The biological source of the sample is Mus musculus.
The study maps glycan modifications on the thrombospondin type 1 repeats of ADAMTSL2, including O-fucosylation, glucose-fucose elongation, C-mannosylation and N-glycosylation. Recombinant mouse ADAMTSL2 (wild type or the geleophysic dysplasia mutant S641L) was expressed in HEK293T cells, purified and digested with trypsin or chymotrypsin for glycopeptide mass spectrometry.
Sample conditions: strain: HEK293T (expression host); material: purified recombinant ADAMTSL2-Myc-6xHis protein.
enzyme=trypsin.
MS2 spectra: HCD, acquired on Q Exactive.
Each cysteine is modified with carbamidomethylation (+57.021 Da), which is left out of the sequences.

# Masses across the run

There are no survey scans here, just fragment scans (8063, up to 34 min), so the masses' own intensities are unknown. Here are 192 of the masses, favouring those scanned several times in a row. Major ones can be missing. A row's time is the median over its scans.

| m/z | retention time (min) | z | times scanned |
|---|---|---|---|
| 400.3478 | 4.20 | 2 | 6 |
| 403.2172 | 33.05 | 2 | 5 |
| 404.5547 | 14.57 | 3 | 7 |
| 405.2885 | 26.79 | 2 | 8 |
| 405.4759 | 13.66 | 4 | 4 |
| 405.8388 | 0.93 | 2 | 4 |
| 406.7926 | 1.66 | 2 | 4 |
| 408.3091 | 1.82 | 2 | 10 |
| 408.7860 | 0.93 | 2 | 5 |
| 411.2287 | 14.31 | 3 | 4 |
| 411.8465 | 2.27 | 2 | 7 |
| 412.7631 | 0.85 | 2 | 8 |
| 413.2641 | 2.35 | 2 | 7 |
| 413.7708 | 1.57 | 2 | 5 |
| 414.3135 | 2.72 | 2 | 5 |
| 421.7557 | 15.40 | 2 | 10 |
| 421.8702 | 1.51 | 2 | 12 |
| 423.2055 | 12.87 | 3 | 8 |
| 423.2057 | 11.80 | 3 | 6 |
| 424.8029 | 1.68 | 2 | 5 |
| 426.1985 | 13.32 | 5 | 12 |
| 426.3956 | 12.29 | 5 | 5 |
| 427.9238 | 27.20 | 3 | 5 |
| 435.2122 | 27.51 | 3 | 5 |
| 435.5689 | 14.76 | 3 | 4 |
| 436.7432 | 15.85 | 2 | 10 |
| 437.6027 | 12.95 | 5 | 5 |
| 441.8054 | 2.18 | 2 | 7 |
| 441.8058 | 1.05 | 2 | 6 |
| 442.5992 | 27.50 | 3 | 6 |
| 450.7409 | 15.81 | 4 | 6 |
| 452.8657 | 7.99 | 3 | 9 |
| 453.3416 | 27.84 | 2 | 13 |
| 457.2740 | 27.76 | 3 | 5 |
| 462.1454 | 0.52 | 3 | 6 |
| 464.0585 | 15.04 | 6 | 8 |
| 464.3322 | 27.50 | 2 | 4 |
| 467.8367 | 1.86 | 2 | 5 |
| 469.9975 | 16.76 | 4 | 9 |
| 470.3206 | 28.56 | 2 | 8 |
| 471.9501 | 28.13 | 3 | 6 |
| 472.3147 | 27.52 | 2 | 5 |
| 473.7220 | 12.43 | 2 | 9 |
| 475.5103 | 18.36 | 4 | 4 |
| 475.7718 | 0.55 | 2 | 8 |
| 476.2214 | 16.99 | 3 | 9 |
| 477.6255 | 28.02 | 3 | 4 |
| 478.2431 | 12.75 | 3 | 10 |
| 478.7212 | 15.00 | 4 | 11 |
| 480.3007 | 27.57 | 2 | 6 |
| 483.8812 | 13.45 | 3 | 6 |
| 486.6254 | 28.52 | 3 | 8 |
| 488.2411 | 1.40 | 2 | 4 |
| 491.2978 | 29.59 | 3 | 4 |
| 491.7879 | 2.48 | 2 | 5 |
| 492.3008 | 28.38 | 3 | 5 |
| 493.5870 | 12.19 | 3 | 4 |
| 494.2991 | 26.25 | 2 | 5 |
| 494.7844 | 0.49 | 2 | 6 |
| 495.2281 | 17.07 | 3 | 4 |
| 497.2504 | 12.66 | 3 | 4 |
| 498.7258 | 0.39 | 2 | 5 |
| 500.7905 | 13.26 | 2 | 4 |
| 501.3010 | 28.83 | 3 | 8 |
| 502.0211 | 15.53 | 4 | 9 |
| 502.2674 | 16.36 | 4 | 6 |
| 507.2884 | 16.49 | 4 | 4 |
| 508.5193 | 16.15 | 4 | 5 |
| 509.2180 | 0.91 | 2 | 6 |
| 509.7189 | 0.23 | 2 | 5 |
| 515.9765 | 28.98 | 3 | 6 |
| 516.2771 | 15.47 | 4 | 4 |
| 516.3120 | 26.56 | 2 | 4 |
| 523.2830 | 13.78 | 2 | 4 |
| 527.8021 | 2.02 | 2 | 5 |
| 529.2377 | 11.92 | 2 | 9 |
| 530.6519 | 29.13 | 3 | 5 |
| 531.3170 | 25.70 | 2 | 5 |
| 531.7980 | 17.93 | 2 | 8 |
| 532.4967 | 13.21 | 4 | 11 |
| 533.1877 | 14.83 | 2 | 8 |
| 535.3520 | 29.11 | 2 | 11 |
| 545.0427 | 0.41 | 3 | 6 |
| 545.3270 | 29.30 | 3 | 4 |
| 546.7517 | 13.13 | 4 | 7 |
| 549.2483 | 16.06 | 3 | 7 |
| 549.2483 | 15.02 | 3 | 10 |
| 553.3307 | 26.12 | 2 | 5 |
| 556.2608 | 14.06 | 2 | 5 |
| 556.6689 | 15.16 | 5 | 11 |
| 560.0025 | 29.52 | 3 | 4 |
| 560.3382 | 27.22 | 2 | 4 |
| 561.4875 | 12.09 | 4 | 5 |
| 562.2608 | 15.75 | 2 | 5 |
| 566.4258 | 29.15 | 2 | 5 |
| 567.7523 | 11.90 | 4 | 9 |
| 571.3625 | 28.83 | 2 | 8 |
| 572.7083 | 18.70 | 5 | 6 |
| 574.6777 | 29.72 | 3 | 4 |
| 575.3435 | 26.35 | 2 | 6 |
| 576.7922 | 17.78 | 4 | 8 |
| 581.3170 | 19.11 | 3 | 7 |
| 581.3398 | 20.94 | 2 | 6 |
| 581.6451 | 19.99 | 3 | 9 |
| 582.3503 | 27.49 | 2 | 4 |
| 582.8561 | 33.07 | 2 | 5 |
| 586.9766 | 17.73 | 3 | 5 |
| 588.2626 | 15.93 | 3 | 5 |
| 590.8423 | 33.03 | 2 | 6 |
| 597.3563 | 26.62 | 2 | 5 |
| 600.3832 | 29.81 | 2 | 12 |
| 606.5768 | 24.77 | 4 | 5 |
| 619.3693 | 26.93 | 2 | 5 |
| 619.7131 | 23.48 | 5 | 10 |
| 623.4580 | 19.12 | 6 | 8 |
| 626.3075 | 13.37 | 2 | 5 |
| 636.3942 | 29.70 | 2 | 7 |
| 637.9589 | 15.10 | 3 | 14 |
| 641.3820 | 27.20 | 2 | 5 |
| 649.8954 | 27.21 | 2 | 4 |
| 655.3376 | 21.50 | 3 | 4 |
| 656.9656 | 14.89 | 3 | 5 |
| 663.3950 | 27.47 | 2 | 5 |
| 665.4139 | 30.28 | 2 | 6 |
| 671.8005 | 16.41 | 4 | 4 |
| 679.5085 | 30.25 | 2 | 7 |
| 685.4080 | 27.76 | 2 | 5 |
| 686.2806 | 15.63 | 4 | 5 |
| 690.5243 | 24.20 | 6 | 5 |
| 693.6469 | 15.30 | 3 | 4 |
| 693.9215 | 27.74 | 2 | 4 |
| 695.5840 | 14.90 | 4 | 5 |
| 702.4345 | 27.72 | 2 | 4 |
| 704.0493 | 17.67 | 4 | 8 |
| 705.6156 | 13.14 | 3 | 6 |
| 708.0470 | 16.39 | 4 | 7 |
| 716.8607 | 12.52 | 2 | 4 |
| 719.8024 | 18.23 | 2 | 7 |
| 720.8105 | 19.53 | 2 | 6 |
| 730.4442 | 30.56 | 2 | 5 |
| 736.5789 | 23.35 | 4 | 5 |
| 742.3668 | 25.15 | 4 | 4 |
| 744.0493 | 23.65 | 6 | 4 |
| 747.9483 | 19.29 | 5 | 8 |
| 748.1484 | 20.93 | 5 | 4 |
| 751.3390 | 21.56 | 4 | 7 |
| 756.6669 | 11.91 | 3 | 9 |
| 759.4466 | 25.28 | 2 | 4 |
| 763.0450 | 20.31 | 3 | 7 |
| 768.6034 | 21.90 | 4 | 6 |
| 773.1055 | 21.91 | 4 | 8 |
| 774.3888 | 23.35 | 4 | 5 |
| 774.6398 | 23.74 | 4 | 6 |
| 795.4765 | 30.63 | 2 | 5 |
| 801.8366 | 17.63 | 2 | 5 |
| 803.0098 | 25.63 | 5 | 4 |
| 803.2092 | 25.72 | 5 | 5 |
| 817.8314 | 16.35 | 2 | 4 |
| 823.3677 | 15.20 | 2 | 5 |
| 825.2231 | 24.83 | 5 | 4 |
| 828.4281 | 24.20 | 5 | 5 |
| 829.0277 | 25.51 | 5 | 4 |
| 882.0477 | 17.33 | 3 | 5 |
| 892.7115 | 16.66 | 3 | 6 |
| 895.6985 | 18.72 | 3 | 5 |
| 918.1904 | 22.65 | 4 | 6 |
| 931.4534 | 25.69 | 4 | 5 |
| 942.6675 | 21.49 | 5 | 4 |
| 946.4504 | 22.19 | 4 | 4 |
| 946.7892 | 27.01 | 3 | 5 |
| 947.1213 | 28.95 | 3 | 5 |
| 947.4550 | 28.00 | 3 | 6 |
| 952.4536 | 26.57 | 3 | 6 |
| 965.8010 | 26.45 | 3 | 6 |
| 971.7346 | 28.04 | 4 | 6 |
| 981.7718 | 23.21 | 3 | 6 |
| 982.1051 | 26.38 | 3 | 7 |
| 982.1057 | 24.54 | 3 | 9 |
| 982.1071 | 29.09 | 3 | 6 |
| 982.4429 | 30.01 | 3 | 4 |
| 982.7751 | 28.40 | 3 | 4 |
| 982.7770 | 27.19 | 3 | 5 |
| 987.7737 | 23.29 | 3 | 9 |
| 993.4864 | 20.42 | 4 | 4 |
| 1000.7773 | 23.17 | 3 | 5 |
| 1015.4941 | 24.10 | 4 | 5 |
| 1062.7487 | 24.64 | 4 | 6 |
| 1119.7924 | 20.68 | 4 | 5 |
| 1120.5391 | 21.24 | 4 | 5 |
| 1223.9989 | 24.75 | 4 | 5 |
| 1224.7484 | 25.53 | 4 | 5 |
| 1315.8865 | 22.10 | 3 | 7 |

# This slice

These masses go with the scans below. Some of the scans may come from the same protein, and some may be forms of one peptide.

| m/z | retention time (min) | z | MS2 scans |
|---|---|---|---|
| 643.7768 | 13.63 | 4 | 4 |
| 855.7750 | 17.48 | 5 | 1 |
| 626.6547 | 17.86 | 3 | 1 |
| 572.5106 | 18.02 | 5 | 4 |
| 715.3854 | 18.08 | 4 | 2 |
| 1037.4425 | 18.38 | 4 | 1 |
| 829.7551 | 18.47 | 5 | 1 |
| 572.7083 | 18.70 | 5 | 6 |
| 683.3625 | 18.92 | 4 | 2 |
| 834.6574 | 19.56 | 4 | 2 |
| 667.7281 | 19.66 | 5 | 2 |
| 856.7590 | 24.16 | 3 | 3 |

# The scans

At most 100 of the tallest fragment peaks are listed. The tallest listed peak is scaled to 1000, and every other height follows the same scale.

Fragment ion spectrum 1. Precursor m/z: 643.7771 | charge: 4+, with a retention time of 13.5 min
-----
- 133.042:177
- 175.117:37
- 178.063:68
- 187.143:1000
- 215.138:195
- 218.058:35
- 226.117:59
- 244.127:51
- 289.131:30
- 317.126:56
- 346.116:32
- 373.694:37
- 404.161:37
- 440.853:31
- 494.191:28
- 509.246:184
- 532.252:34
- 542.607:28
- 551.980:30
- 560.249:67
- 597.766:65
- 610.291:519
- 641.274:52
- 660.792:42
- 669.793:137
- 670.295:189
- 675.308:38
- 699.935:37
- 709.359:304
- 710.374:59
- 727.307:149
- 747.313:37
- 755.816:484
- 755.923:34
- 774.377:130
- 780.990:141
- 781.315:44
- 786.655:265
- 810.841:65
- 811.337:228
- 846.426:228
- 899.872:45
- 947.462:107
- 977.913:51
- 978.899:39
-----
Putative peptide: TLDKCGVCQGDGSSCTHVTGNYR
Confidence: high
Protein: ADAMTS-like protein 2 (Adamtsl2, Q7TSK7)
Annotation:
y_1 +R: 175.117
y_4 +GNY: 509.246
y_5 +T: 610.291
y_6 +V: 709.359
y_8 +TH: 947.462
y_10^2+ +SC: 597.766
y_12^2+ +GS: 669.793
y_13^2+ +D: 727.307
y_14^2+ +G: 755.816
y_18^2+: 977.913
y_21^3+ +DKC: 786.655
b_2 +TL: 215.138
b_6: 675.308
b_7 +V: 774.377
b_10^2+ +CQG: 560.249
y_12-H2O^2+: 660.792
y_15-H2O^2+: 810.841
y_15-NH3^2+: 811.337
a_2: 187.143
int. CG: 218.058
int. DK: 244.127
int. KC: 289.131
int. CGV: 317.126
int. CQG: 346.116
imm C(cam): 133.042
y_12^2+ iso1: 670.295

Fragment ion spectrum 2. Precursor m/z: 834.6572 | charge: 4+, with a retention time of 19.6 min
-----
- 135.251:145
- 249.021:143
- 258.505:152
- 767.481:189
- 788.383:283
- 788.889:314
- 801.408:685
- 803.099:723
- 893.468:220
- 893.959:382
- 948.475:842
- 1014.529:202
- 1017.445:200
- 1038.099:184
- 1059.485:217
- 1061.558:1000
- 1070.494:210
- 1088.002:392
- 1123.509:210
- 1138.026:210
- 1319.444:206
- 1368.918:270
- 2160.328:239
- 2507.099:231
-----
Putative peptide: LTDLRGVCVSGKCEPIGCDGVLFSTHTLDK selected as M+1
Confidence: fairly high
Protein: ADAMTS-like protein 2 (Adamtsl2, Q7TSK7)
Annotation:
y_7: 801.408
y_8 +F: 948.475
y_9 +L: 1061.558
b_9: 1014.529
b_14^2+: 788.383
b_19^2+: 1059.485
b_20^2+ +G: 1088.002
b_14^2+ iso1: 788.889

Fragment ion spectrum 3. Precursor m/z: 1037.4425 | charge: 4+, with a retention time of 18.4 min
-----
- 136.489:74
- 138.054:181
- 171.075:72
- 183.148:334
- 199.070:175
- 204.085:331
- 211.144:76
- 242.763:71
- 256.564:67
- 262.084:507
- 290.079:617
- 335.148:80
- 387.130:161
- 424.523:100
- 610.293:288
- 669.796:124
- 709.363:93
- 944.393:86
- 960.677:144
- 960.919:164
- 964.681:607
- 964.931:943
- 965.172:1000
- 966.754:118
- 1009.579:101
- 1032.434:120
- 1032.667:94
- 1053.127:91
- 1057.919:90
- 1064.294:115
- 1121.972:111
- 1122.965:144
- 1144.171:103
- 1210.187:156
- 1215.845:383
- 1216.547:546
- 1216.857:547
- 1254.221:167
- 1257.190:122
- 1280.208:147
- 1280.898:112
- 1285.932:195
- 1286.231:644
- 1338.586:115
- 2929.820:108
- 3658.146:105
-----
Putative peptide: CEPIGCDGVLFSTHTLDKCGVCQGDGSSCTHVTGNYR selected as M+2
Confidence: fairly high
Protein: ADAMTS-like protein 2 (Adamtsl2, Q7TSK7)
Annotation:
y_5: 610.293
y_6 +V: 709.363
y_12: 1338.586
y_12^2+: 669.796
y_19^2+: 1057.919
y_20^2+ +K: 1121.972
y_28^3+: 1053.127
y_33^3+: 1215.845
y_35^4+ +PI: 964.681
b_2 +CE: 290.079
b_3 +P: 387.130
a_2: 262.084
precursor-H2O^4+: 1032.434
y_35^4+ iso1: 964.931

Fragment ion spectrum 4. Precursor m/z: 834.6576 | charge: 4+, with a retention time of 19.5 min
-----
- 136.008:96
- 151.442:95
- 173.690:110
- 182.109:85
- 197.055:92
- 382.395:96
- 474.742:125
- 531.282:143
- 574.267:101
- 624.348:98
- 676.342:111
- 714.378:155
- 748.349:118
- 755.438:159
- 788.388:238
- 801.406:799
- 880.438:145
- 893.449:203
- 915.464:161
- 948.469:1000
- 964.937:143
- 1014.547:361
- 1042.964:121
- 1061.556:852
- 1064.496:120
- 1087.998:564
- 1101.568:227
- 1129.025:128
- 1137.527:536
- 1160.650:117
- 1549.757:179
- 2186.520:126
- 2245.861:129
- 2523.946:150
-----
Putative peptide: LTDLRGVCVSGKCEPIGCDGVLFSTHTLDK selected as M+1
Confidence: fairly high
Protein: ADAMTS-like protein 2 (Adamtsl2, Q7TSK7)
Annotation:
y_6: 714.378
y_7 +S: 801.406
y_8 +F: 948.469
y_8^2+: 474.742
y_9 +L: 1061.556
y_9^2+: 531.282
y_10 +V: 1160.650
y_14: 1549.757
y_16^2+ +PI: 880.438
b_7: 755.438
b_8 +C: 915.464
b_9 +V: 1014.547
b_10 +S: 1101.568
b_14^2+: 788.388
b_16^2+ +PI: 893.449
b_20^2+: 1087.998
b_21^2+ +V: 1137.527
b_21-NH3^2+: 1129.025

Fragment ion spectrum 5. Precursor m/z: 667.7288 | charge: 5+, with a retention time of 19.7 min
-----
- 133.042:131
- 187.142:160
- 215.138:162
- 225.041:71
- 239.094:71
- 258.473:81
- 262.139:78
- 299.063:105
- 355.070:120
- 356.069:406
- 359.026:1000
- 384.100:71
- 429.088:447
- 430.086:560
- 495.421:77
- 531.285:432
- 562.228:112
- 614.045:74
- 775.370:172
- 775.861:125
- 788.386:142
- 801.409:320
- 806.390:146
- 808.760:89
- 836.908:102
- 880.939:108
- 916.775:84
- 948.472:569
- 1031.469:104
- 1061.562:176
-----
Putative peptide: LTDLRGVCVSGKCEPIGCDGVLFSTHTLDK
Confidence: fairly high
Protein: ADAMTS-like protein 2 (Adamtsl2, Q7TSK7)
Annotation:
y_2 +DK: 262.139
y_7: 801.409
y_8 +F: 948.472
y_9 +L: 1061.562
y_9^2+: 531.285
y_14^2+: 775.370
b_2 +LT: 215.138
b_14^2+: 788.386
b_15^2+ +P: 836.908
a_2: 187.142
imm C(cam): 133.042

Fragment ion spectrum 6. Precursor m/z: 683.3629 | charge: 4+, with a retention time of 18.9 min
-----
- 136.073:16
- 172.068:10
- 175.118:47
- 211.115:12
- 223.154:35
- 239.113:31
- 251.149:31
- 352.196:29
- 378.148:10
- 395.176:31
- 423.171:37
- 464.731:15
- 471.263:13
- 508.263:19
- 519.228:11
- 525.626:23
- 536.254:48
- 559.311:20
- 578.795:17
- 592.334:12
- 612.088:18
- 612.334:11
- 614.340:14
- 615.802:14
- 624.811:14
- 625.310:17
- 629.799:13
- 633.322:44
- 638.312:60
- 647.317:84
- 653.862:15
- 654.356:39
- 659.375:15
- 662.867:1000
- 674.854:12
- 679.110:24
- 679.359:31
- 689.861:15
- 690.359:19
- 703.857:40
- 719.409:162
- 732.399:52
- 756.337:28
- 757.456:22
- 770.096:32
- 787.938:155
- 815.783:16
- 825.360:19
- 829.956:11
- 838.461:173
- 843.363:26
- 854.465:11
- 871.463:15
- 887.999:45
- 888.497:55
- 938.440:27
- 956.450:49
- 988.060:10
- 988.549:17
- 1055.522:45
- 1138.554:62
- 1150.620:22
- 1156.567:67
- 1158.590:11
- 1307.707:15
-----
Putative peptide: GNNHLGYSLVTHIPAGARDIQIVER
Confidence: high
Protein: ADAMTS-like protein 2 (Adamtsl2, Q7TSK7)
Annotation:
y_1 +R: 175.118
y_6: 757.456
y_11^2+: 614.340
y_12^2+ +P: 662.867
y_13^2+ +I: 719.409
y_14^2+ +H: 787.938
y_14^3+: 525.626
y_15^2+ +T: 838.461
y_15^3+: 559.311
y_16^2+ +V: 887.999
y_16^3+: 592.334
y_18^2+ +SL: 988.060
y_20^3+ +GY: 732.399
y_21^3+ +L: 770.096
y_22^3+ +H: 815.783
y_22^4+: 612.088
b_2 +GN: 172.068
b_4 +NH: 423.171
b_5 +L: 536.254
b_7 +GY: 756.337
b_8 +S: 843.363
b_9 +L: 956.450
b_10 +V: 1055.522
b_11 +T: 1156.567
b_11^2+: 578.795
b_12^2+ +H: 647.317
b_13^2+ +I: 703.857
y_7-H2O: 854.465
y_12-NH3: 1307.707
y_12-H2O^2+: 653.862
y_12-NH3^2+: 654.356
y_15-NH3^2+: 829.956
b_5-NH3: 519.228
b_8-H2O: 825.360
b_9-H2O: 938.440
b_11-H2O: 1138.554
b_12-H2O^2+: 638.312
a_4: 395.176
a_5: 508.263
precursor-NH3^4+: 679.110
int. HL-CO: 223.154
int. TH: 239.113
int. HL: 251.149
int. THI: 352.196
imm Y: 136.073
y_22^4+ iso1: 612.334
precursor-NH3^4+ iso1: 679.359
y_16^2+ iso1: 888.497

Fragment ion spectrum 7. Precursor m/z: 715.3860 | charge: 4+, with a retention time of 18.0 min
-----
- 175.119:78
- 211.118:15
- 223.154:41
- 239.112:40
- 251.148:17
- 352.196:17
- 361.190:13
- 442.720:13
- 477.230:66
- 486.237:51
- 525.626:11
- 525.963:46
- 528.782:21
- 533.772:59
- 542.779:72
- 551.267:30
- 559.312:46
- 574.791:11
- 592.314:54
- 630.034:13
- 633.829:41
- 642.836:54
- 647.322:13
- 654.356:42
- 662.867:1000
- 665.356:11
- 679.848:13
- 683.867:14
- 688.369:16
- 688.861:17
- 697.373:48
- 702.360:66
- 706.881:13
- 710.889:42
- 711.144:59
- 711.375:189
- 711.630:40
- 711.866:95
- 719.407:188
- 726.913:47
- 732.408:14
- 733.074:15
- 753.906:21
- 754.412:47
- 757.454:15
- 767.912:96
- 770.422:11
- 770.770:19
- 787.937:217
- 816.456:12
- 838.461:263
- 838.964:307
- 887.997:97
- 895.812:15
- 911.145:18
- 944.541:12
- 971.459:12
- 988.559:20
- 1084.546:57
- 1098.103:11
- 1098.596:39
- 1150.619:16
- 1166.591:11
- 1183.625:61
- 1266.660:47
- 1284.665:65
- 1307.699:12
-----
Against scan 6, the neutral mass is about 128.09 Da heavier. Recurring here: scan 6's y_12^2+, y_13^2+, y_14^2+, y_14^3+, y_15^2+, y_15^3+, y_16^2+ and y_20^3+. Shifted by that mass: scan 6's b_4 to 551.267 (b_5 here), b_8 to 971.459 (b_9 here), b_9 to 1084.546 (b_10 here), b_10 to 1183.625 (b_11 here), b_11 to 1284.665 (b_12 here).
Putative peptide: KGNNHLGYSLVTHIPAGARDIQIVER
Confidence: fairly high
Protein: ADAMTS-like protein 2 (Adamtsl2, Q7TSK7)
Annotation:
y_1 +R: 175.119
y_6: 757.454
y_12^2+: 662.867
y_13^2+ +I: 719.407
y_14^2+ +H: 787.937
y_14^3+: 525.626
y_15^2+ +T: 838.461
y_15^3+: 559.312
y_16^2+ +V: 887.997
y_17^2+ +L: 944.541
y_17^3+: 630.034
y_20^2+ +GYS: 1098.103
y_20^3+: 732.408
b_5: 551.267
b_7^2+ +LG: 361.190
b_8^2+ +Y: 442.720
b_9 +S: 971.459
b_9^2+: 486.237
b_10 +L: 1084.546
b_10^2+: 542.779
b_11 +V: 1183.625
b_11^2+: 592.314
b_12 +T: 1284.665
b_12^2+: 642.836
b_13^2+ +H: 711.375
b_14^2+ +I: 767.912
y_12-NH3: 1307.699
y_12-NH3^2+: 654.356
b_6-NH3: 647.322
b_9-H2O^2+: 477.230
b_10-H2O^2+: 533.772
b_11-NH3: 1166.591
b_12-H2O: 1266.660
b_12-H2O^2+: 633.829
b_13-H2O^2+: 702.360
precursor-H2O^4+: 710.889
int. TH-CO: 211.118
int. HL-CO: 223.154
int. TH: 239.112
int. HL: 251.148
int. THI: 352.196
precursor-H2O^4+ iso1: 711.144
y_15^2+ iso1: 838.964

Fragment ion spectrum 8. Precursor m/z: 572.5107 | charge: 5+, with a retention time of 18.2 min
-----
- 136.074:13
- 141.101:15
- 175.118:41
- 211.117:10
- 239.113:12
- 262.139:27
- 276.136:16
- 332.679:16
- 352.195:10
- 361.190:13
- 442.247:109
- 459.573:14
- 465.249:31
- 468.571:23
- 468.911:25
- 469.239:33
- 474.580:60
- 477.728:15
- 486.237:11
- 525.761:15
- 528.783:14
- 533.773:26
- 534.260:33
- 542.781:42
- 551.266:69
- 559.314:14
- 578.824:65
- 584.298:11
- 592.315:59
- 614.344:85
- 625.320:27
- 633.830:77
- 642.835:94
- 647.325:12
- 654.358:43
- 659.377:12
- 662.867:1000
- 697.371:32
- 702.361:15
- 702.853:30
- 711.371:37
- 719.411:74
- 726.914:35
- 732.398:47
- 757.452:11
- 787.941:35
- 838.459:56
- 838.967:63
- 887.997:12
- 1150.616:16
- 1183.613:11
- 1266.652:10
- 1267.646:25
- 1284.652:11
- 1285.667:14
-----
The same neutral mass as scan 7, in a different charge state and at about the same time. The peaks in common include that scan's y_6, y_12^2+, y_13^2+, y_14^2+, y_15^2+, y_15^3+, y_16^2+ and y_20^3+.
Putative peptide: KGNNHLGYSLVTHIPAGARDIQIVER
Confidence: high
Protein: ADAMTS-like protein 2 (Adamtsl2, Q7TSK7)
Annotation:
y_1 +R: 175.118
y_6: 757.452
y_10^2+: 578.824
y_11^2+ +A: 614.344
y_12^2+ +P: 662.867
y_12^3+: 442.247
y_13^2+ +I: 719.411
y_14^2+ +H: 787.941
y_15^2+ +T: 838.459
y_15^3+: 559.314
y_16^2+ +V: 887.997
y_20^3+: 732.398
b_5: 551.266
b_5^2+: 276.136
b_6^2+ +L: 332.679
b_7^2+ +G: 361.190
b_9^2+ +YS: 486.237
b_10^2+ +L: 542.781
b_11 +V: 1183.613
b_11^2+: 592.315
b_12 +T: 1284.652
b_12^2+: 642.835
b_13^2+ +H: 711.371
b_13^3+: 474.580
y_12-NH3^2+: 654.358
b_6-NH3: 647.325
b_9-NH3^2+: 477.728
b_10-H2O^2+: 533.773
b_10-NH3^2+: 534.260
b_12-H2O: 1266.652
b_12-NH3: 1267.646
b_12-H2O^2+: 633.830
b_13-H2O^2+: 702.361
b_13-NH3^2+: 702.853
int. TH-CO: 211.117
int. TH: 239.113
int. THI: 352.195
imm Y: 136.074
y_15^2+ iso1: 838.967

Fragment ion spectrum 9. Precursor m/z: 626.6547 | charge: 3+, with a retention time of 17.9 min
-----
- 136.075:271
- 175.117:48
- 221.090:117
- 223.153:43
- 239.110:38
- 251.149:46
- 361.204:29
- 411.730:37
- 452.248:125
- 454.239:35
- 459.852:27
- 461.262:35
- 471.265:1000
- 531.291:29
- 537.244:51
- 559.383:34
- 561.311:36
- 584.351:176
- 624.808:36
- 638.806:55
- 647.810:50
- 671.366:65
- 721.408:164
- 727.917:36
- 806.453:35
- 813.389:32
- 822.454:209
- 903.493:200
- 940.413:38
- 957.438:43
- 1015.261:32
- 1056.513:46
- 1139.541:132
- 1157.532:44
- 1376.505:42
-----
Putative peptide: GN[Deamidated]NHLGYSLVTHIPAGAR
Confidence: low
Also possible: GNN[Deamidated]HLGYSLVTHIPAGAR - low
Protein: ADAMTS-like protein 2 (Adamtsl2, Q7TSK7)
Annotation, assuming the first:
y_1 +R: 175.117
y_5: 471.265
y_6 +I: 584.351
y_7 +H: 721.408
y_7^2+: 361.204
y_8 +T: 822.454
y_8^2+: 411.730
y_9^2+ +V: 461.262
y_13^2+: 671.366
y_14^2+ +L: 727.917
y_15^3+ +H: 531.291
b_5: 537.244
b_9: 957.438
b_10 +V: 1056.513
b_12^2+ +TH: 647.810
y_5-NH3: 454.239
b_9-NH3: 940.413
b_11-H2O: 1139.541
b_12-H2O^2+: 638.806
int. GY: 221.090
int. HL-CO: 223.153
int. HL: 251.149
imm Y: 136.075

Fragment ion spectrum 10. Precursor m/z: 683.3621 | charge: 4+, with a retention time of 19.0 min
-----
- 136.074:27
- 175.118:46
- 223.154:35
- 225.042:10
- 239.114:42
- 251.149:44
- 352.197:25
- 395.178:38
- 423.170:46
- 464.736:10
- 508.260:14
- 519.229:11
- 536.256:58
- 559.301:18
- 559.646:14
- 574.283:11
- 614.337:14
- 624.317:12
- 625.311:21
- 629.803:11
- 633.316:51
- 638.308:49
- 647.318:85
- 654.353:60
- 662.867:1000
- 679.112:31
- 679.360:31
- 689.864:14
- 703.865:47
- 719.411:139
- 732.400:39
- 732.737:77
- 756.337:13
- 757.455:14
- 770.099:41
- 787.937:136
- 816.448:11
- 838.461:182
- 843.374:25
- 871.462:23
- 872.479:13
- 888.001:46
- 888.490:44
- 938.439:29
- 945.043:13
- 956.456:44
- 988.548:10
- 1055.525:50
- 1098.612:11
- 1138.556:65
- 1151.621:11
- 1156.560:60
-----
Same precursor as scan 6 and at about the same time. Recurring here: scan 6's y_11^2+, y_12^2+, y_13^2+, y_14^2+, y_15^2+, y_16^2+, y_20^3+ and y_21^3+.
Putative peptide: GNNHLGYSLVTHIPAGARDIQIVER
Confidence: high
Protein: ADAMTS-like protein 2 (Adamtsl2, Q7TSK7)
Annotation:
y_1 +R: 175.118
y_6: 757.455
y_7 +D: 872.479
y_11^2+: 614.337
y_12^2+ +P: 662.867
y_13^2+ +I: 719.411
y_14^2+ +H: 787.937
y_15^2+ +T: 838.461
y_16^2+ +V: 888.001
y_20^3+: 732.400
y_21^3+ +L: 770.099
b_4: 423.170
b_5 +L: 536.256
b_7 +GY: 756.337
b_8 +S: 843.374
b_9 +L: 956.456
b_10 +V: 1055.525
b_11 +T: 1156.560
b_12^2+ +H: 647.318
b_13^2+ +I: 703.865
y_12-NH3^2+: 654.353
b_5-NH3: 519.229
b_9-H2O: 938.439
b_11-H2O: 1138.556
b_12-H2O^2+: 638.308
a_4: 395.178
a_5: 508.260
precursor-NH3^4+: 679.112
int. HL-CO: 223.154
int. TH: 239.114
int. HL: 251.149
int. THI: 352.197
imm Y: 136.074
precursor-NH3^4+ iso1: 679.360
y_20^3+ iso1: 732.737

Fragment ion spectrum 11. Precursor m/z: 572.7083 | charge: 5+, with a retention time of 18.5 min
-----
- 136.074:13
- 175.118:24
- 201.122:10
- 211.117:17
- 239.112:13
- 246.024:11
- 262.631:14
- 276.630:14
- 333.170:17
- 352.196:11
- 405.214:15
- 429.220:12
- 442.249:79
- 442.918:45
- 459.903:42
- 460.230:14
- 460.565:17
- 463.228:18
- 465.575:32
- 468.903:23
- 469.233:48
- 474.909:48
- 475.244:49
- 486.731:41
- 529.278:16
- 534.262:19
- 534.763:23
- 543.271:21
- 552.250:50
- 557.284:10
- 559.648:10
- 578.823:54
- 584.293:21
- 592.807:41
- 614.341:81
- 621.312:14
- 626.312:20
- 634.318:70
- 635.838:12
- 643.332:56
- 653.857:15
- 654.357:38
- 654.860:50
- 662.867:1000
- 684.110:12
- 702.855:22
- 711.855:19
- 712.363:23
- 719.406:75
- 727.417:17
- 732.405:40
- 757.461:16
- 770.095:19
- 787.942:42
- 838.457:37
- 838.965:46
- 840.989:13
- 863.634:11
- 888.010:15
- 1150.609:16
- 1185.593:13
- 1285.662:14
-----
Putative peptide: KGN[Deamidated]NHLGYSLVTHIPAGARDIQIVER
Confidence: low
Also possible: KGNN[Deamidated]HLGYSLVTHIPAGARDIQIVER - low
Protein: ADAMTS-like protein 2 (Adamtsl2, Q7TSK7)
Annotation, assuming the first:
y_1 +R: 175.118
y_6: 757.461
y_10^2+: 578.823
y_11^2+ +A: 614.341
y_12^2+ +P: 662.867
y_12^3+: 442.249
y_13^2+ +I: 719.406
y_14^2+ +H: 787.942
y_15^2+ +T: 838.457
y_16^2+ +V: 888.010
y_20^3+: 732.405
y_21^3+ +L: 770.095
b_5: 552.250
b_5^2+: 276.630
b_6^2+ +L: 333.170
b_9^2+ +GYS: 486.731
b_10^2+ +L: 543.271
b_11^2+ +V: 592.807
b_12 +T: 1285.662
b_12^2+: 643.332
b_12^3+: 429.220
b_13^2+ +H: 711.855
b_13^3+: 474.909
y_12-H2O^2+: 653.857
y_12-NH3^2+: 654.357
b_10-H2O^2+: 534.262
b_10-NH3^2+: 534.763
b_11-NH3^2+: 584.293
b_12-H2O^2+: 634.318
b_13-H2O^2+: 702.855
int. SL: 201.122
int. TH-CO: 211.117
int. TH: 239.112
int. THI: 352.196
imm Y: 136.074
b_13^3+ iso1: 475.244
y_12-NH3^2+ iso1: 654.860
b_13^2+ iso1: 712.363
y_15^2+ iso1: 838.965

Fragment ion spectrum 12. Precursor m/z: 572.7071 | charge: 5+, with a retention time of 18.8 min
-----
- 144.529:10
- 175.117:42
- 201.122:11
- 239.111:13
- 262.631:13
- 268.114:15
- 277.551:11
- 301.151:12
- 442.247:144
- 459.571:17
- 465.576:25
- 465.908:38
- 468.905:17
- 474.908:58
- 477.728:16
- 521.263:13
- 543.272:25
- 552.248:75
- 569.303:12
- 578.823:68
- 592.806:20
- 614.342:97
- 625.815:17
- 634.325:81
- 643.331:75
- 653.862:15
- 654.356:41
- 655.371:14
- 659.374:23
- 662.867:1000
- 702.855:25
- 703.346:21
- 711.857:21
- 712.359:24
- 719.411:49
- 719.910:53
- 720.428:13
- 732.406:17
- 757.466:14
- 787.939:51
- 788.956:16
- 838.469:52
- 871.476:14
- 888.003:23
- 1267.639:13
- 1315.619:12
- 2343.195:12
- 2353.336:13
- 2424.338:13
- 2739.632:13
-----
Compared with scan 8, the neutral mass is about 0.98 Da heavier. The peaks in common include scan 8's y_11^2+, y_12^2+, y_12^3+, y_13^2+, y_14^2+, y_15^2+, y_16^2+ and y_20^3+. Shifted by that mass, divided by the ion's charge: scan 8's b_5 to 552.248, b_10^2+ to 543.272, b_11^2+ to 592.806, b_12^2+ to 643.331, b_13^2+ to 711.857.
Putative peptide: KGN[Deamidated]NHLGYSLVTHIPAGARDIQIVER
Confidence: medium
Also possible: KGNN[Deamidated]HLGYSLVTHIPAGARDIQIVER - very low
Protein: ADAMTS-like protein 2 (Adamtsl2, Q7TSK7)
Annotation, assuming the first:
y_1 +R: 175.117
y_6: 757.466
y_10^2+: 578.823
y_11^2+ +A: 614.342
y_12^2+ +P: 662.867
y_12^3+: 442.247
y_13^2+ +I: 719.411
y_14^2+ +H: 787.939
y_15^2+ +T: 838.469
y_16^2+ +V: 888.003
y_20^3+: 732.406
b_3 +KGN[Deamidated]: 301.151
b_5 +NH: 552.248
b_10^2+: 543.272
b_11^2+ +V: 592.806
b_12^2+ +T: 643.331
b_13^2+ +H: 711.857
b_13^3+: 474.908
y_12-H2O^2+: 653.862
y_12-NH3^2+: 654.356
b_5-NH3^2+: 268.114
b_9-H2O^2+: 477.728
b_12-H2O: 1267.639
b_12-H2O^2+: 634.325
b_13-H2O^2+: 702.855
b_13-NH3^2+: 703.346
precursor-NH3^5+: 569.303
int. SL: 201.122
b_13^2+ iso1: 712.359
y_13^2+ iso1: 719.910

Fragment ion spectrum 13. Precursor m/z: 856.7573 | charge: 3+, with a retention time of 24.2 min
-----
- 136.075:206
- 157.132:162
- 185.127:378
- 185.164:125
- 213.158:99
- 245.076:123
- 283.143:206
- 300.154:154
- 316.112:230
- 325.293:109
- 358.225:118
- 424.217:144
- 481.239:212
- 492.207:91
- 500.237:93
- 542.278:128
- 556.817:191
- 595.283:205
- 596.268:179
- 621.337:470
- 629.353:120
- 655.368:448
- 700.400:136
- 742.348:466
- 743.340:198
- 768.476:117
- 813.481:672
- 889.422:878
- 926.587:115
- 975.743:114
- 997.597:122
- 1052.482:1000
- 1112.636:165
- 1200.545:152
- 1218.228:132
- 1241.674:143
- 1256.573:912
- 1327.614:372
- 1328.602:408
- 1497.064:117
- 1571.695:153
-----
Putative peptide: KKSADVLALADEAGFYFFNGNYK
Confidence: high
Protein: ADAMTS-like protein 2 (Adamtsl2, Q7TSK7)
Annotation:
y_3 +NYK: 424.217
y_4 +G: 481.239
y_5 +N: 595.283
y_6 +F: 742.348
y_7 +F: 889.422
y_8 +Y: 1052.482
y_10 +GF: 1256.573
y_11 +A: 1327.614
y_13 +DE: 1571.695
b_6: 629.353
b_8 +LA: 813.481
b_10 +LA: 997.597
b_11 +D: 1112.636
b_11^2+: 556.817
b_12 +E: 1241.674
b_12^2+: 621.337
int. LA-CO: 157.132
int. LA: 185.127
int. VL-CO: 185.164
int. VL: 213.158
int. DE: 245.076
int. LAD: 300.154
int. ADE: 316.112
imm Y: 136.075

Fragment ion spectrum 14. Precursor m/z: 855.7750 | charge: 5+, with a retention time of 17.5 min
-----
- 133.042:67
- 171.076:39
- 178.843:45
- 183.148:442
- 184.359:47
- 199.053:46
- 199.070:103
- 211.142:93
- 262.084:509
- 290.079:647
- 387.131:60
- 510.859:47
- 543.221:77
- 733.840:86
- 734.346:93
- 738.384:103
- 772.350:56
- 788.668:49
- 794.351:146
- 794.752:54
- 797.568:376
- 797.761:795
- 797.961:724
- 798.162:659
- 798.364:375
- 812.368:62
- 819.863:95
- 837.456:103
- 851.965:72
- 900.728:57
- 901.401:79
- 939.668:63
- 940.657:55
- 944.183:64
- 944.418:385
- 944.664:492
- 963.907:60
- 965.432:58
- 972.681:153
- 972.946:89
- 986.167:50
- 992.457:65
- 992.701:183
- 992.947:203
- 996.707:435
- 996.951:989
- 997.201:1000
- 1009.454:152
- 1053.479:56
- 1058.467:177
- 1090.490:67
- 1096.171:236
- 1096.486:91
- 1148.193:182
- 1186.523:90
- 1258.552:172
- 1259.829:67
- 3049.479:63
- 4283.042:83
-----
Putative peptide: CEPIGCDGVLFSTHTLDKCGVCQGDGSSCTHVTGNYRK selected as M+2
Confidence: low
Protein: ADAMTS-like protein 2 (Adamtsl2, Q7TSK7), if the peptide is right
Annotation:
y_6: 738.384
y_7 +V: 837.456
y_13^2+: 733.840
y_15^2+ +GD: 819.863
y_17^2+ +CQ: 963.907
y_24^3+: 900.728
y_34^3+: 1258.552
b_2 +CE: 290.079
b_3 +P: 387.131
a_1: 133.042
a_2: 262.084
precursor-NH3^5+: 851.965
y_13^2+ iso1: 734.346

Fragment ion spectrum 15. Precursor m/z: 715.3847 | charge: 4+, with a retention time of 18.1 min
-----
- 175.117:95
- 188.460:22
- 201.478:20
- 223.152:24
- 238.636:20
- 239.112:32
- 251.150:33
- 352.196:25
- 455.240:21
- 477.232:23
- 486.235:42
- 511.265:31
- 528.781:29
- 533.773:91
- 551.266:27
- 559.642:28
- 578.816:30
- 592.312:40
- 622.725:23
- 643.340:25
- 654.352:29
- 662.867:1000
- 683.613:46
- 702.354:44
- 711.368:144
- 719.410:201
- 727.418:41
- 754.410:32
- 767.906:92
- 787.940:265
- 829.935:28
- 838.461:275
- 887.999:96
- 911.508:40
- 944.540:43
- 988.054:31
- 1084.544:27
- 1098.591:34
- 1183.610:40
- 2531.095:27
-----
Same precursor as scan 7 and at about the same time. Recurring here: that scan's b_14^2+, y_1, y_12^2+, y_13^2+, y_14^2+, y_15^2+, y_16^2+ and y_17^2+.
Putative peptide: KGNNHLGYSLVTHIPAGARDIQIVER
Confidence: fairly high
Protein: ADAMTS-like protein 2 (Adamtsl2, Q7TSK7)
Annotation:
y_1 +R: 175.117
y_10^2+: 578.816
y_12^2+ +PA: 662.867
y_13^2+ +I: 719.410
y_14^2+ +H: 787.940
y_15^2+ +T: 838.461
y_16^2+ +V: 887.999
y_17^2+ +L: 944.540
y_18^2+ +S: 988.054
b_5: 551.266
b_9^2+: 486.235
b_10 +L: 1084.544
b_11 +V: 1183.610
b_11^2+: 592.312
b_13^2+ +TH: 711.368
b_14^2+ +I: 767.906
y_12-NH3^2+: 654.352
b_9-H2O^2+: 477.232
b_10-H2O^2+: 533.773
b_13-H2O^2+: 702.354
int. HL-CO: 223.152
int. TH: 239.112
int. HL: 251.150
int. THI: 352.196

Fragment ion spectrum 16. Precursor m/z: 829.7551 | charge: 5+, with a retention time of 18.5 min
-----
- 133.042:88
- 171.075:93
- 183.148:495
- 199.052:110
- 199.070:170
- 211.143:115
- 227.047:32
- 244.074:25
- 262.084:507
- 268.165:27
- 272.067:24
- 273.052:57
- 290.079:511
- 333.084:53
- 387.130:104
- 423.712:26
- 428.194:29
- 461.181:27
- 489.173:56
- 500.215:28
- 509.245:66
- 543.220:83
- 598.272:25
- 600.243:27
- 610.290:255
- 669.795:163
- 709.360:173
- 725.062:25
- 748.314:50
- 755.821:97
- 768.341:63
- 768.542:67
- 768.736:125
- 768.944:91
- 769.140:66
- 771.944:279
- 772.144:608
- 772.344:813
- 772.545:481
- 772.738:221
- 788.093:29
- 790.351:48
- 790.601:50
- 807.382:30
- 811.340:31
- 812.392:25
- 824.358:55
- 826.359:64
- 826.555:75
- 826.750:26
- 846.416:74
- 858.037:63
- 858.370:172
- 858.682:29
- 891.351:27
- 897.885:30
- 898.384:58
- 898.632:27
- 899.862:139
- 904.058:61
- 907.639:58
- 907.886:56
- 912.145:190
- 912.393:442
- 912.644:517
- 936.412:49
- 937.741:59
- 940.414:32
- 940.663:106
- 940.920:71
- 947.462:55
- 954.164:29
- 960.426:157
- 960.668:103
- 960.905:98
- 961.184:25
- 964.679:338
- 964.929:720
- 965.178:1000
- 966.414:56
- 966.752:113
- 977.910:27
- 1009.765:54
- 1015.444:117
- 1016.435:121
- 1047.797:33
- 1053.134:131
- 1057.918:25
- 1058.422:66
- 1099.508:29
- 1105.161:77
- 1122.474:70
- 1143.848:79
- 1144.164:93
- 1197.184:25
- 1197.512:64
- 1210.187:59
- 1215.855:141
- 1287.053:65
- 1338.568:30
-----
Against scan 1, the neutral mass is about 1572.66 Da heavier. The peaks in common include that scan's y_4, y_5, y_6, y_8, y_12^2+, y_14^2+ and y_18^2+.
Putative peptide: CEPIGCDGVLFSTHTLDKCGVCQGDGSSCTHVTGNYR
Confidence: high
Protein: ADAMTS-like protein 2 (Adamtsl2, Q7TSK7)
Annotation:
y_4: 509.245
y_5 +T: 610.290
y_6 +V: 709.360
y_7 +H: 846.416
y_7^2+: 423.712
y_8 +T: 947.462
y_12: 1338.568
y_12^2+: 669.795
y_14^2+ +GD: 755.821
y_16^2+ +CQ: 899.862
y_16^3+: 600.243
y_18^2+ +GV: 977.910
y_19^2+ +C: 1057.918
y_20^3+ +K: 748.314
y_22^3+ +LD: 824.358
y_23^3+ +T: 858.037
y_26^3+ +STH: 966.414
y_27^3+ +F: 1015.444
y_28^3+ +L: 1053.134
y_30^3+ +GV: 1105.161
y_33^3+ +GCD: 1215.855
y_35^5+ +PI: 771.944
b_2 +CE: 290.079
b_3 +P: 387.130
b_4 +I: 500.215
b_25^3+: 936.412
y_15-NH3^2+: 811.340
y_16-NH3^2+: 891.351
b_2-H2O: 272.067
a_1: 133.042
a_2: 262.084
precursor-NH3^5+: 826.359
int. PIG: 268.165
int. GCD: 333.084
int. PIGC: 428.194
int. DKCG: 461.181
int. PIGCD: 543.220
y_35^5+ iso1: 772.144
y_35^5+ iso2: 772.344
y_35^5+ iso3: 772.545
precursor-NH3^5+ iso1: 826.555
precursor-NH3^5+ iso2: 826.750
y_23^3+ iso1: 858.370
y_26^3+ iso1: 966.752

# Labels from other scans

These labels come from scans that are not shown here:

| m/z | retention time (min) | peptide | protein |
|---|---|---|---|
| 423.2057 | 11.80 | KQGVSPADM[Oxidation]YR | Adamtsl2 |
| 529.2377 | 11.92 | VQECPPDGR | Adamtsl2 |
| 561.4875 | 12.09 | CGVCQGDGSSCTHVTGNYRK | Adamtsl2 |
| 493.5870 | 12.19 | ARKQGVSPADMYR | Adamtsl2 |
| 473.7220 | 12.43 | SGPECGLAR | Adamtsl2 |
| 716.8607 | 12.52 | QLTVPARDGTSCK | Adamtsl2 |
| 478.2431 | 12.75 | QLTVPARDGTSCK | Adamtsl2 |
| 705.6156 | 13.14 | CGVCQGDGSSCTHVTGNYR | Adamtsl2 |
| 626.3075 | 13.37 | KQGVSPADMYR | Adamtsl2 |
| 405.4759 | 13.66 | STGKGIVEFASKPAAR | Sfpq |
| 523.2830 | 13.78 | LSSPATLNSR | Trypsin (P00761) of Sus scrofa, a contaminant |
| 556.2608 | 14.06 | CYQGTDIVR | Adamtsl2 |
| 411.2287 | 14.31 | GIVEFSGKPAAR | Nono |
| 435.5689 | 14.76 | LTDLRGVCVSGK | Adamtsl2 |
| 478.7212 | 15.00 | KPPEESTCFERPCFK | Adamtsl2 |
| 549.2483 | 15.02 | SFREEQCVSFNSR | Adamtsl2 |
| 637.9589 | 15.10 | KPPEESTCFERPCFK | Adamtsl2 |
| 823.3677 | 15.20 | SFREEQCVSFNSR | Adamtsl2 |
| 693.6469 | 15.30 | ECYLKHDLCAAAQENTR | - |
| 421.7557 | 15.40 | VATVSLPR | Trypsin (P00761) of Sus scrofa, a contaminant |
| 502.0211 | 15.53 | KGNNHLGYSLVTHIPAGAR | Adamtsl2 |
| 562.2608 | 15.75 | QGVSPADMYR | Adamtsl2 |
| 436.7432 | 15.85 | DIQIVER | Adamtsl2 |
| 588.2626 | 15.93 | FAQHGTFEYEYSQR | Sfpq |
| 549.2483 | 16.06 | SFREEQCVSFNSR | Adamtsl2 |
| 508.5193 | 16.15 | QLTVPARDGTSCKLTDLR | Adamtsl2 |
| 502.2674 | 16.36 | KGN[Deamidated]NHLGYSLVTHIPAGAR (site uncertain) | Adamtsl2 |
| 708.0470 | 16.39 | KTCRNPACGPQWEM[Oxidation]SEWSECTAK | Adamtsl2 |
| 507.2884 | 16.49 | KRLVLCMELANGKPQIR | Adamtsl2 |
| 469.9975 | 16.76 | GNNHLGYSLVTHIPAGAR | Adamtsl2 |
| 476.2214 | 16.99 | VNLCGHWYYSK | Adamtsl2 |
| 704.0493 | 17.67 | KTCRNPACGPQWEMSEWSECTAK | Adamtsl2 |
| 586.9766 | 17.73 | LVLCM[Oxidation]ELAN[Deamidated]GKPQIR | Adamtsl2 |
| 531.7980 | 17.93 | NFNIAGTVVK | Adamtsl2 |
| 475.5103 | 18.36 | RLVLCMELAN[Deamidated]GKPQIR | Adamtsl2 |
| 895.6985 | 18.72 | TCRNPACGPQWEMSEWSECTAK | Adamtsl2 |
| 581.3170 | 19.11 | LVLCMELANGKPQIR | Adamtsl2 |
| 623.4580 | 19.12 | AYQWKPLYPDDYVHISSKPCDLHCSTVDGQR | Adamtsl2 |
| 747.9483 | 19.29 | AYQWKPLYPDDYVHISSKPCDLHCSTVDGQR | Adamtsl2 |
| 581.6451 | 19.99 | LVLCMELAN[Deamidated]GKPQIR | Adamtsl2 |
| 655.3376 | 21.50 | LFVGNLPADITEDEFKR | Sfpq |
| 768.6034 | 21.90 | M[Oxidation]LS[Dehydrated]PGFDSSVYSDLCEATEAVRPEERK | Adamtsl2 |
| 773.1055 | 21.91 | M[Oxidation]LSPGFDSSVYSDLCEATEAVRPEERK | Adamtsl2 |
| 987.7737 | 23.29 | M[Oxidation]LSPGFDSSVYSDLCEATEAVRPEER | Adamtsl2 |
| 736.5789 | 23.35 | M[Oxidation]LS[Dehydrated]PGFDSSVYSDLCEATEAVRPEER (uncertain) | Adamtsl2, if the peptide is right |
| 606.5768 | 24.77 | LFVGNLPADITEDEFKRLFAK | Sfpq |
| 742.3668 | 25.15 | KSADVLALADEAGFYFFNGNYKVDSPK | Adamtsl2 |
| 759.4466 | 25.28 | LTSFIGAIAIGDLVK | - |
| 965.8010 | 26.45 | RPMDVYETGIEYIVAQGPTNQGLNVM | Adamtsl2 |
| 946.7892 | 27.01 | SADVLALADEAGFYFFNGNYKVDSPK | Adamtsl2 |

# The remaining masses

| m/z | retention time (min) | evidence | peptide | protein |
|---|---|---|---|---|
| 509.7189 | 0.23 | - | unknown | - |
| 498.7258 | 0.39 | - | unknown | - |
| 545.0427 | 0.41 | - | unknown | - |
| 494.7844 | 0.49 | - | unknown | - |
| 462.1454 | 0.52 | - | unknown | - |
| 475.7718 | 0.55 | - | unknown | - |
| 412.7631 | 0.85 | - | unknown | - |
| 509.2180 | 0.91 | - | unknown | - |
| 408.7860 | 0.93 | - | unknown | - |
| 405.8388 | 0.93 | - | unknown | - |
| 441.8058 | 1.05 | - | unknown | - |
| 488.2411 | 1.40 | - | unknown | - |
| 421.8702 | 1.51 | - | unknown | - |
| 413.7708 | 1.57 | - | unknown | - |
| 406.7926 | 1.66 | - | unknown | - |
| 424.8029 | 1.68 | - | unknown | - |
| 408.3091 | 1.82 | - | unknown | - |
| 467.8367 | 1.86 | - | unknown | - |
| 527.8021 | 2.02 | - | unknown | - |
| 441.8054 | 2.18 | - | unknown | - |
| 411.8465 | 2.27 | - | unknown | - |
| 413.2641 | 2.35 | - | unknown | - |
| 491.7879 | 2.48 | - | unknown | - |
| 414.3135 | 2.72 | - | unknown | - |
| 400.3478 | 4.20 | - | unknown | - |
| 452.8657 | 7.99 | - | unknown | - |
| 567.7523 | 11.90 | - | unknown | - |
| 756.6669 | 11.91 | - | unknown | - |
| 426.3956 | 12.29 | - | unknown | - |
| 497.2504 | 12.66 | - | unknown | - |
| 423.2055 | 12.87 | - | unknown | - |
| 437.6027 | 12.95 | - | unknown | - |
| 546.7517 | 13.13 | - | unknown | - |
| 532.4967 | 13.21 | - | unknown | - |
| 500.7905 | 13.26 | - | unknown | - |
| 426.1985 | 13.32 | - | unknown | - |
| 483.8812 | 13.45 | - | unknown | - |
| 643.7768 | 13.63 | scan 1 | TLDKCGVCQGDGSSCTHVTGNYR | Adamtsl2 |
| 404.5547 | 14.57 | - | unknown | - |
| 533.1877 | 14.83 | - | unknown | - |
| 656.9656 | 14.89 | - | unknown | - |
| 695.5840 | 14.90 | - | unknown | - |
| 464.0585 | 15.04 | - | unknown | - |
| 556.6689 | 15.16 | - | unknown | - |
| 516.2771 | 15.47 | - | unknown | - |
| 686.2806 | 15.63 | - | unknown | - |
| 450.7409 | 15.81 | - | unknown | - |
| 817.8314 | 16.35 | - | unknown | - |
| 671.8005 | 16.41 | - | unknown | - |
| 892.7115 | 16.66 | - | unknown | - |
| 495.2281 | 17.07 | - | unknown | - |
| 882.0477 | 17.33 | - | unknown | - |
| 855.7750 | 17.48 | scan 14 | CEPIGCDGVLFSTHTLDKCGVCQGDGSSCTHVTGNYRK selected as M+2 (uncertain) | Adamtsl2, if the peptide is right |
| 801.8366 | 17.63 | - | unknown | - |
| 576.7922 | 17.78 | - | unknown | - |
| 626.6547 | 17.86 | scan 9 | GN[Deamidated]NHLGYSLVTHIPAGAR (site uncertain) | Adamtsl2 |
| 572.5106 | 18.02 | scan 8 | KGNNHLGYSLVTHIPAGARDIQIVER | Adamtsl2 |
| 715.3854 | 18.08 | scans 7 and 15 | KGNNHLGYSLVTHIPAGARDIQIVER | Adamtsl2 |
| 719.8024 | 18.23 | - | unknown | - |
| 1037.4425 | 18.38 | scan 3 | CEPIGCDGVLFSTHTLDKCGVCQGDGSSCTHVTGNYR selected as M+2 | Adamtsl2 |
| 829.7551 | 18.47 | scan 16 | CEPIGCDGVLFSTHTLDKCGVCQGDGSSCTHVTGNYR | Adamtsl2 |
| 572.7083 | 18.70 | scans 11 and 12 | KGN[Deamidated]NHLGYSLVTHIPAGARDIQIVER (site uncertain) | Adamtsl2 |
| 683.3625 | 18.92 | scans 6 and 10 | GNNHLGYSLVTHIPAGARDIQIVER | Adamtsl2 |
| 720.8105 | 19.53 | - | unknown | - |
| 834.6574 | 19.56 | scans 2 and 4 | LTDLRGVCVSGKCEPIGCDGVLFSTHTLDK selected as M+1 | Adamtsl2 |
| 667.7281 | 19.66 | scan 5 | LTDLRGVCVSGKCEPIGCDGVLFSTHTLDK | Adamtsl2 |
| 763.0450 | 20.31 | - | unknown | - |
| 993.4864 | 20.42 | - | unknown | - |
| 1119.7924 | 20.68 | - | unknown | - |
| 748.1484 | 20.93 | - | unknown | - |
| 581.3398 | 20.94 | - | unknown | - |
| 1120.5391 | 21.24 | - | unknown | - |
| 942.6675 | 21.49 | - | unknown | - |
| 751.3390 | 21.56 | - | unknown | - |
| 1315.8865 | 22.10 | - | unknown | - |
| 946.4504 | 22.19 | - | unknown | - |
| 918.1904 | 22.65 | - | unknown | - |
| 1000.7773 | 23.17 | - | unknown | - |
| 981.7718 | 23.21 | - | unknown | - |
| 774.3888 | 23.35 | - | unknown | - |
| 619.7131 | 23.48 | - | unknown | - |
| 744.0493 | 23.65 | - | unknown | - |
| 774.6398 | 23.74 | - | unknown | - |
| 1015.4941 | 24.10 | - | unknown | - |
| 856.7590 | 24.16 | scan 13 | KKSADVLALADEAGFYFFNGNYK | Adamtsl2 |
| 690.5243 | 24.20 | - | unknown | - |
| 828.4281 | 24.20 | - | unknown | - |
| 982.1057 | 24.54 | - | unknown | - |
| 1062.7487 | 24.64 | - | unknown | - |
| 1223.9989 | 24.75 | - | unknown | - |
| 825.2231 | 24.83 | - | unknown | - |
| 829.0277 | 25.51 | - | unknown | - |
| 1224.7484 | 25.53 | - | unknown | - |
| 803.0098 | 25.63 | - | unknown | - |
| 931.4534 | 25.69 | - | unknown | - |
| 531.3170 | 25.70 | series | probably an ethoxylated polymer, in a series with steps of C2H4O | - |
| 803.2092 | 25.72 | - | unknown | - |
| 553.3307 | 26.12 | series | probably an ethoxylated polymer, in a series with steps of C2H4O | - |
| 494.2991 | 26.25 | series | probably an ethoxylated polymer, in a series with steps of C2H4O | - |
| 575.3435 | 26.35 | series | probably an ethoxylated polymer, in a series with steps of C2H4O | - |
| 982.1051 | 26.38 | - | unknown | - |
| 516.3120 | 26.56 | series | probably an ethoxylated polymer, in a series with steps of C2H4O | - |
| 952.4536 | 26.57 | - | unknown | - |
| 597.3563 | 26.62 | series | probably an ethoxylated polymer, in a series with steps of C2H4O | - |
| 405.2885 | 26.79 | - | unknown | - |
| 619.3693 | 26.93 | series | probably an ethoxylated polymer, in a series with steps of C2H4O | - |
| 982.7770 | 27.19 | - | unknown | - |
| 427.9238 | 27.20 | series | probably an ethoxylated polymer, in a series with steps of C2H4O | - |
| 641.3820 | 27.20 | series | probably an ethoxylated polymer, in a series with steps of C2H4O | - |
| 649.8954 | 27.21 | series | probably an ethoxylated polymer, in a series with steps of C2H4O | - |
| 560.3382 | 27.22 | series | probably an ethoxylated polymer, in a series with steps of C2H4O | - |
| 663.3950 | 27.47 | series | probably an ethoxylated polymer, in a series with steps of C2H4O | - |
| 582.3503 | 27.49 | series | probably an ethoxylated polymer, in a series with steps of C2H4O | - |
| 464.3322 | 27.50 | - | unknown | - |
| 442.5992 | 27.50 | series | probably an ethoxylated polymer, in a series with steps of C2H4O | - |
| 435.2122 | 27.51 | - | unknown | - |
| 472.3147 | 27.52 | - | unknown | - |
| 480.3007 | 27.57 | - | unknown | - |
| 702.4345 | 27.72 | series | probably an ethoxylated polymer, in a series with steps of C2H4O | - |
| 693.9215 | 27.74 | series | probably an ethoxylated polymer, in a series with steps of C2H4O | - |
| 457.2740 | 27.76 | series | probably an ethoxylated polymer, in a series with steps of C2H4O | - |
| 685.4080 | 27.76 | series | probably an ethoxylated polymer, in a series with steps of C2H4O | - |
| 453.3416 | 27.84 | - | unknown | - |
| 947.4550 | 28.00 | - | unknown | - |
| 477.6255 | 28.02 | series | probably an ethoxylated polymer, in a series with steps of C2H4O | - |
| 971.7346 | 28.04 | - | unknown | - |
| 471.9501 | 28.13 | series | probably an ethoxylated polymer, in a series with steps of C2H4O | - |
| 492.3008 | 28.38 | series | probably an ethoxylated polymer, in a series with steps of C2H4O | - |
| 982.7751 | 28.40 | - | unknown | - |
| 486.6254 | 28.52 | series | probably an ethoxylated polymer, in a series with steps of C2H4O | - |
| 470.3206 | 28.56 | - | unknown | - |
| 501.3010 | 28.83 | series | probably an ethoxylated polymer, in a series with steps of C2H4O | - |
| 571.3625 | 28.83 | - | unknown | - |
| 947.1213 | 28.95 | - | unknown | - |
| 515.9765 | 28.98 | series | probably an ethoxylated polymer, in a series with steps of C2H4O | - |
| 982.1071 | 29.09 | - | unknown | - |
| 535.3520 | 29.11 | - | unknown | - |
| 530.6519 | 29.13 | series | probably an ethoxylated polymer, in a series with steps of C2H4O | - |
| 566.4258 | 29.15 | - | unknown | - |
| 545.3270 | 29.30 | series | probably an ethoxylated polymer, in a series with steps of C2H4O | - |
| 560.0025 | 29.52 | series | probably an ethoxylated polymer, in a series with steps of C2H4O | - |
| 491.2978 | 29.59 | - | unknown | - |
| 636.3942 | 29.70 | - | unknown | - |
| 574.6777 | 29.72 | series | probably an ethoxylated polymer, in a series with steps of C2H4O | - |
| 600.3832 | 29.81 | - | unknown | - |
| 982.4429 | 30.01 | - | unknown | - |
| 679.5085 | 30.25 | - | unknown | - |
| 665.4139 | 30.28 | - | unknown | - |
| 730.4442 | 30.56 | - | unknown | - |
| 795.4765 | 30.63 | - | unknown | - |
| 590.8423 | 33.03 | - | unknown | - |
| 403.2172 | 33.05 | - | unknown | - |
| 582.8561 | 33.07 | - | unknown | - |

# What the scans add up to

- Scans 1, 2, 3, 4, 5, 6, 7, 8, 9, 10, 11, 12, 13, 15 and 16: 7 peptides of ADAMTS-like protein 2 (Adamtsl2, Q7TSK7). These scans cover residues 173-270 of its 957 residues. Scan 14 may belong here too.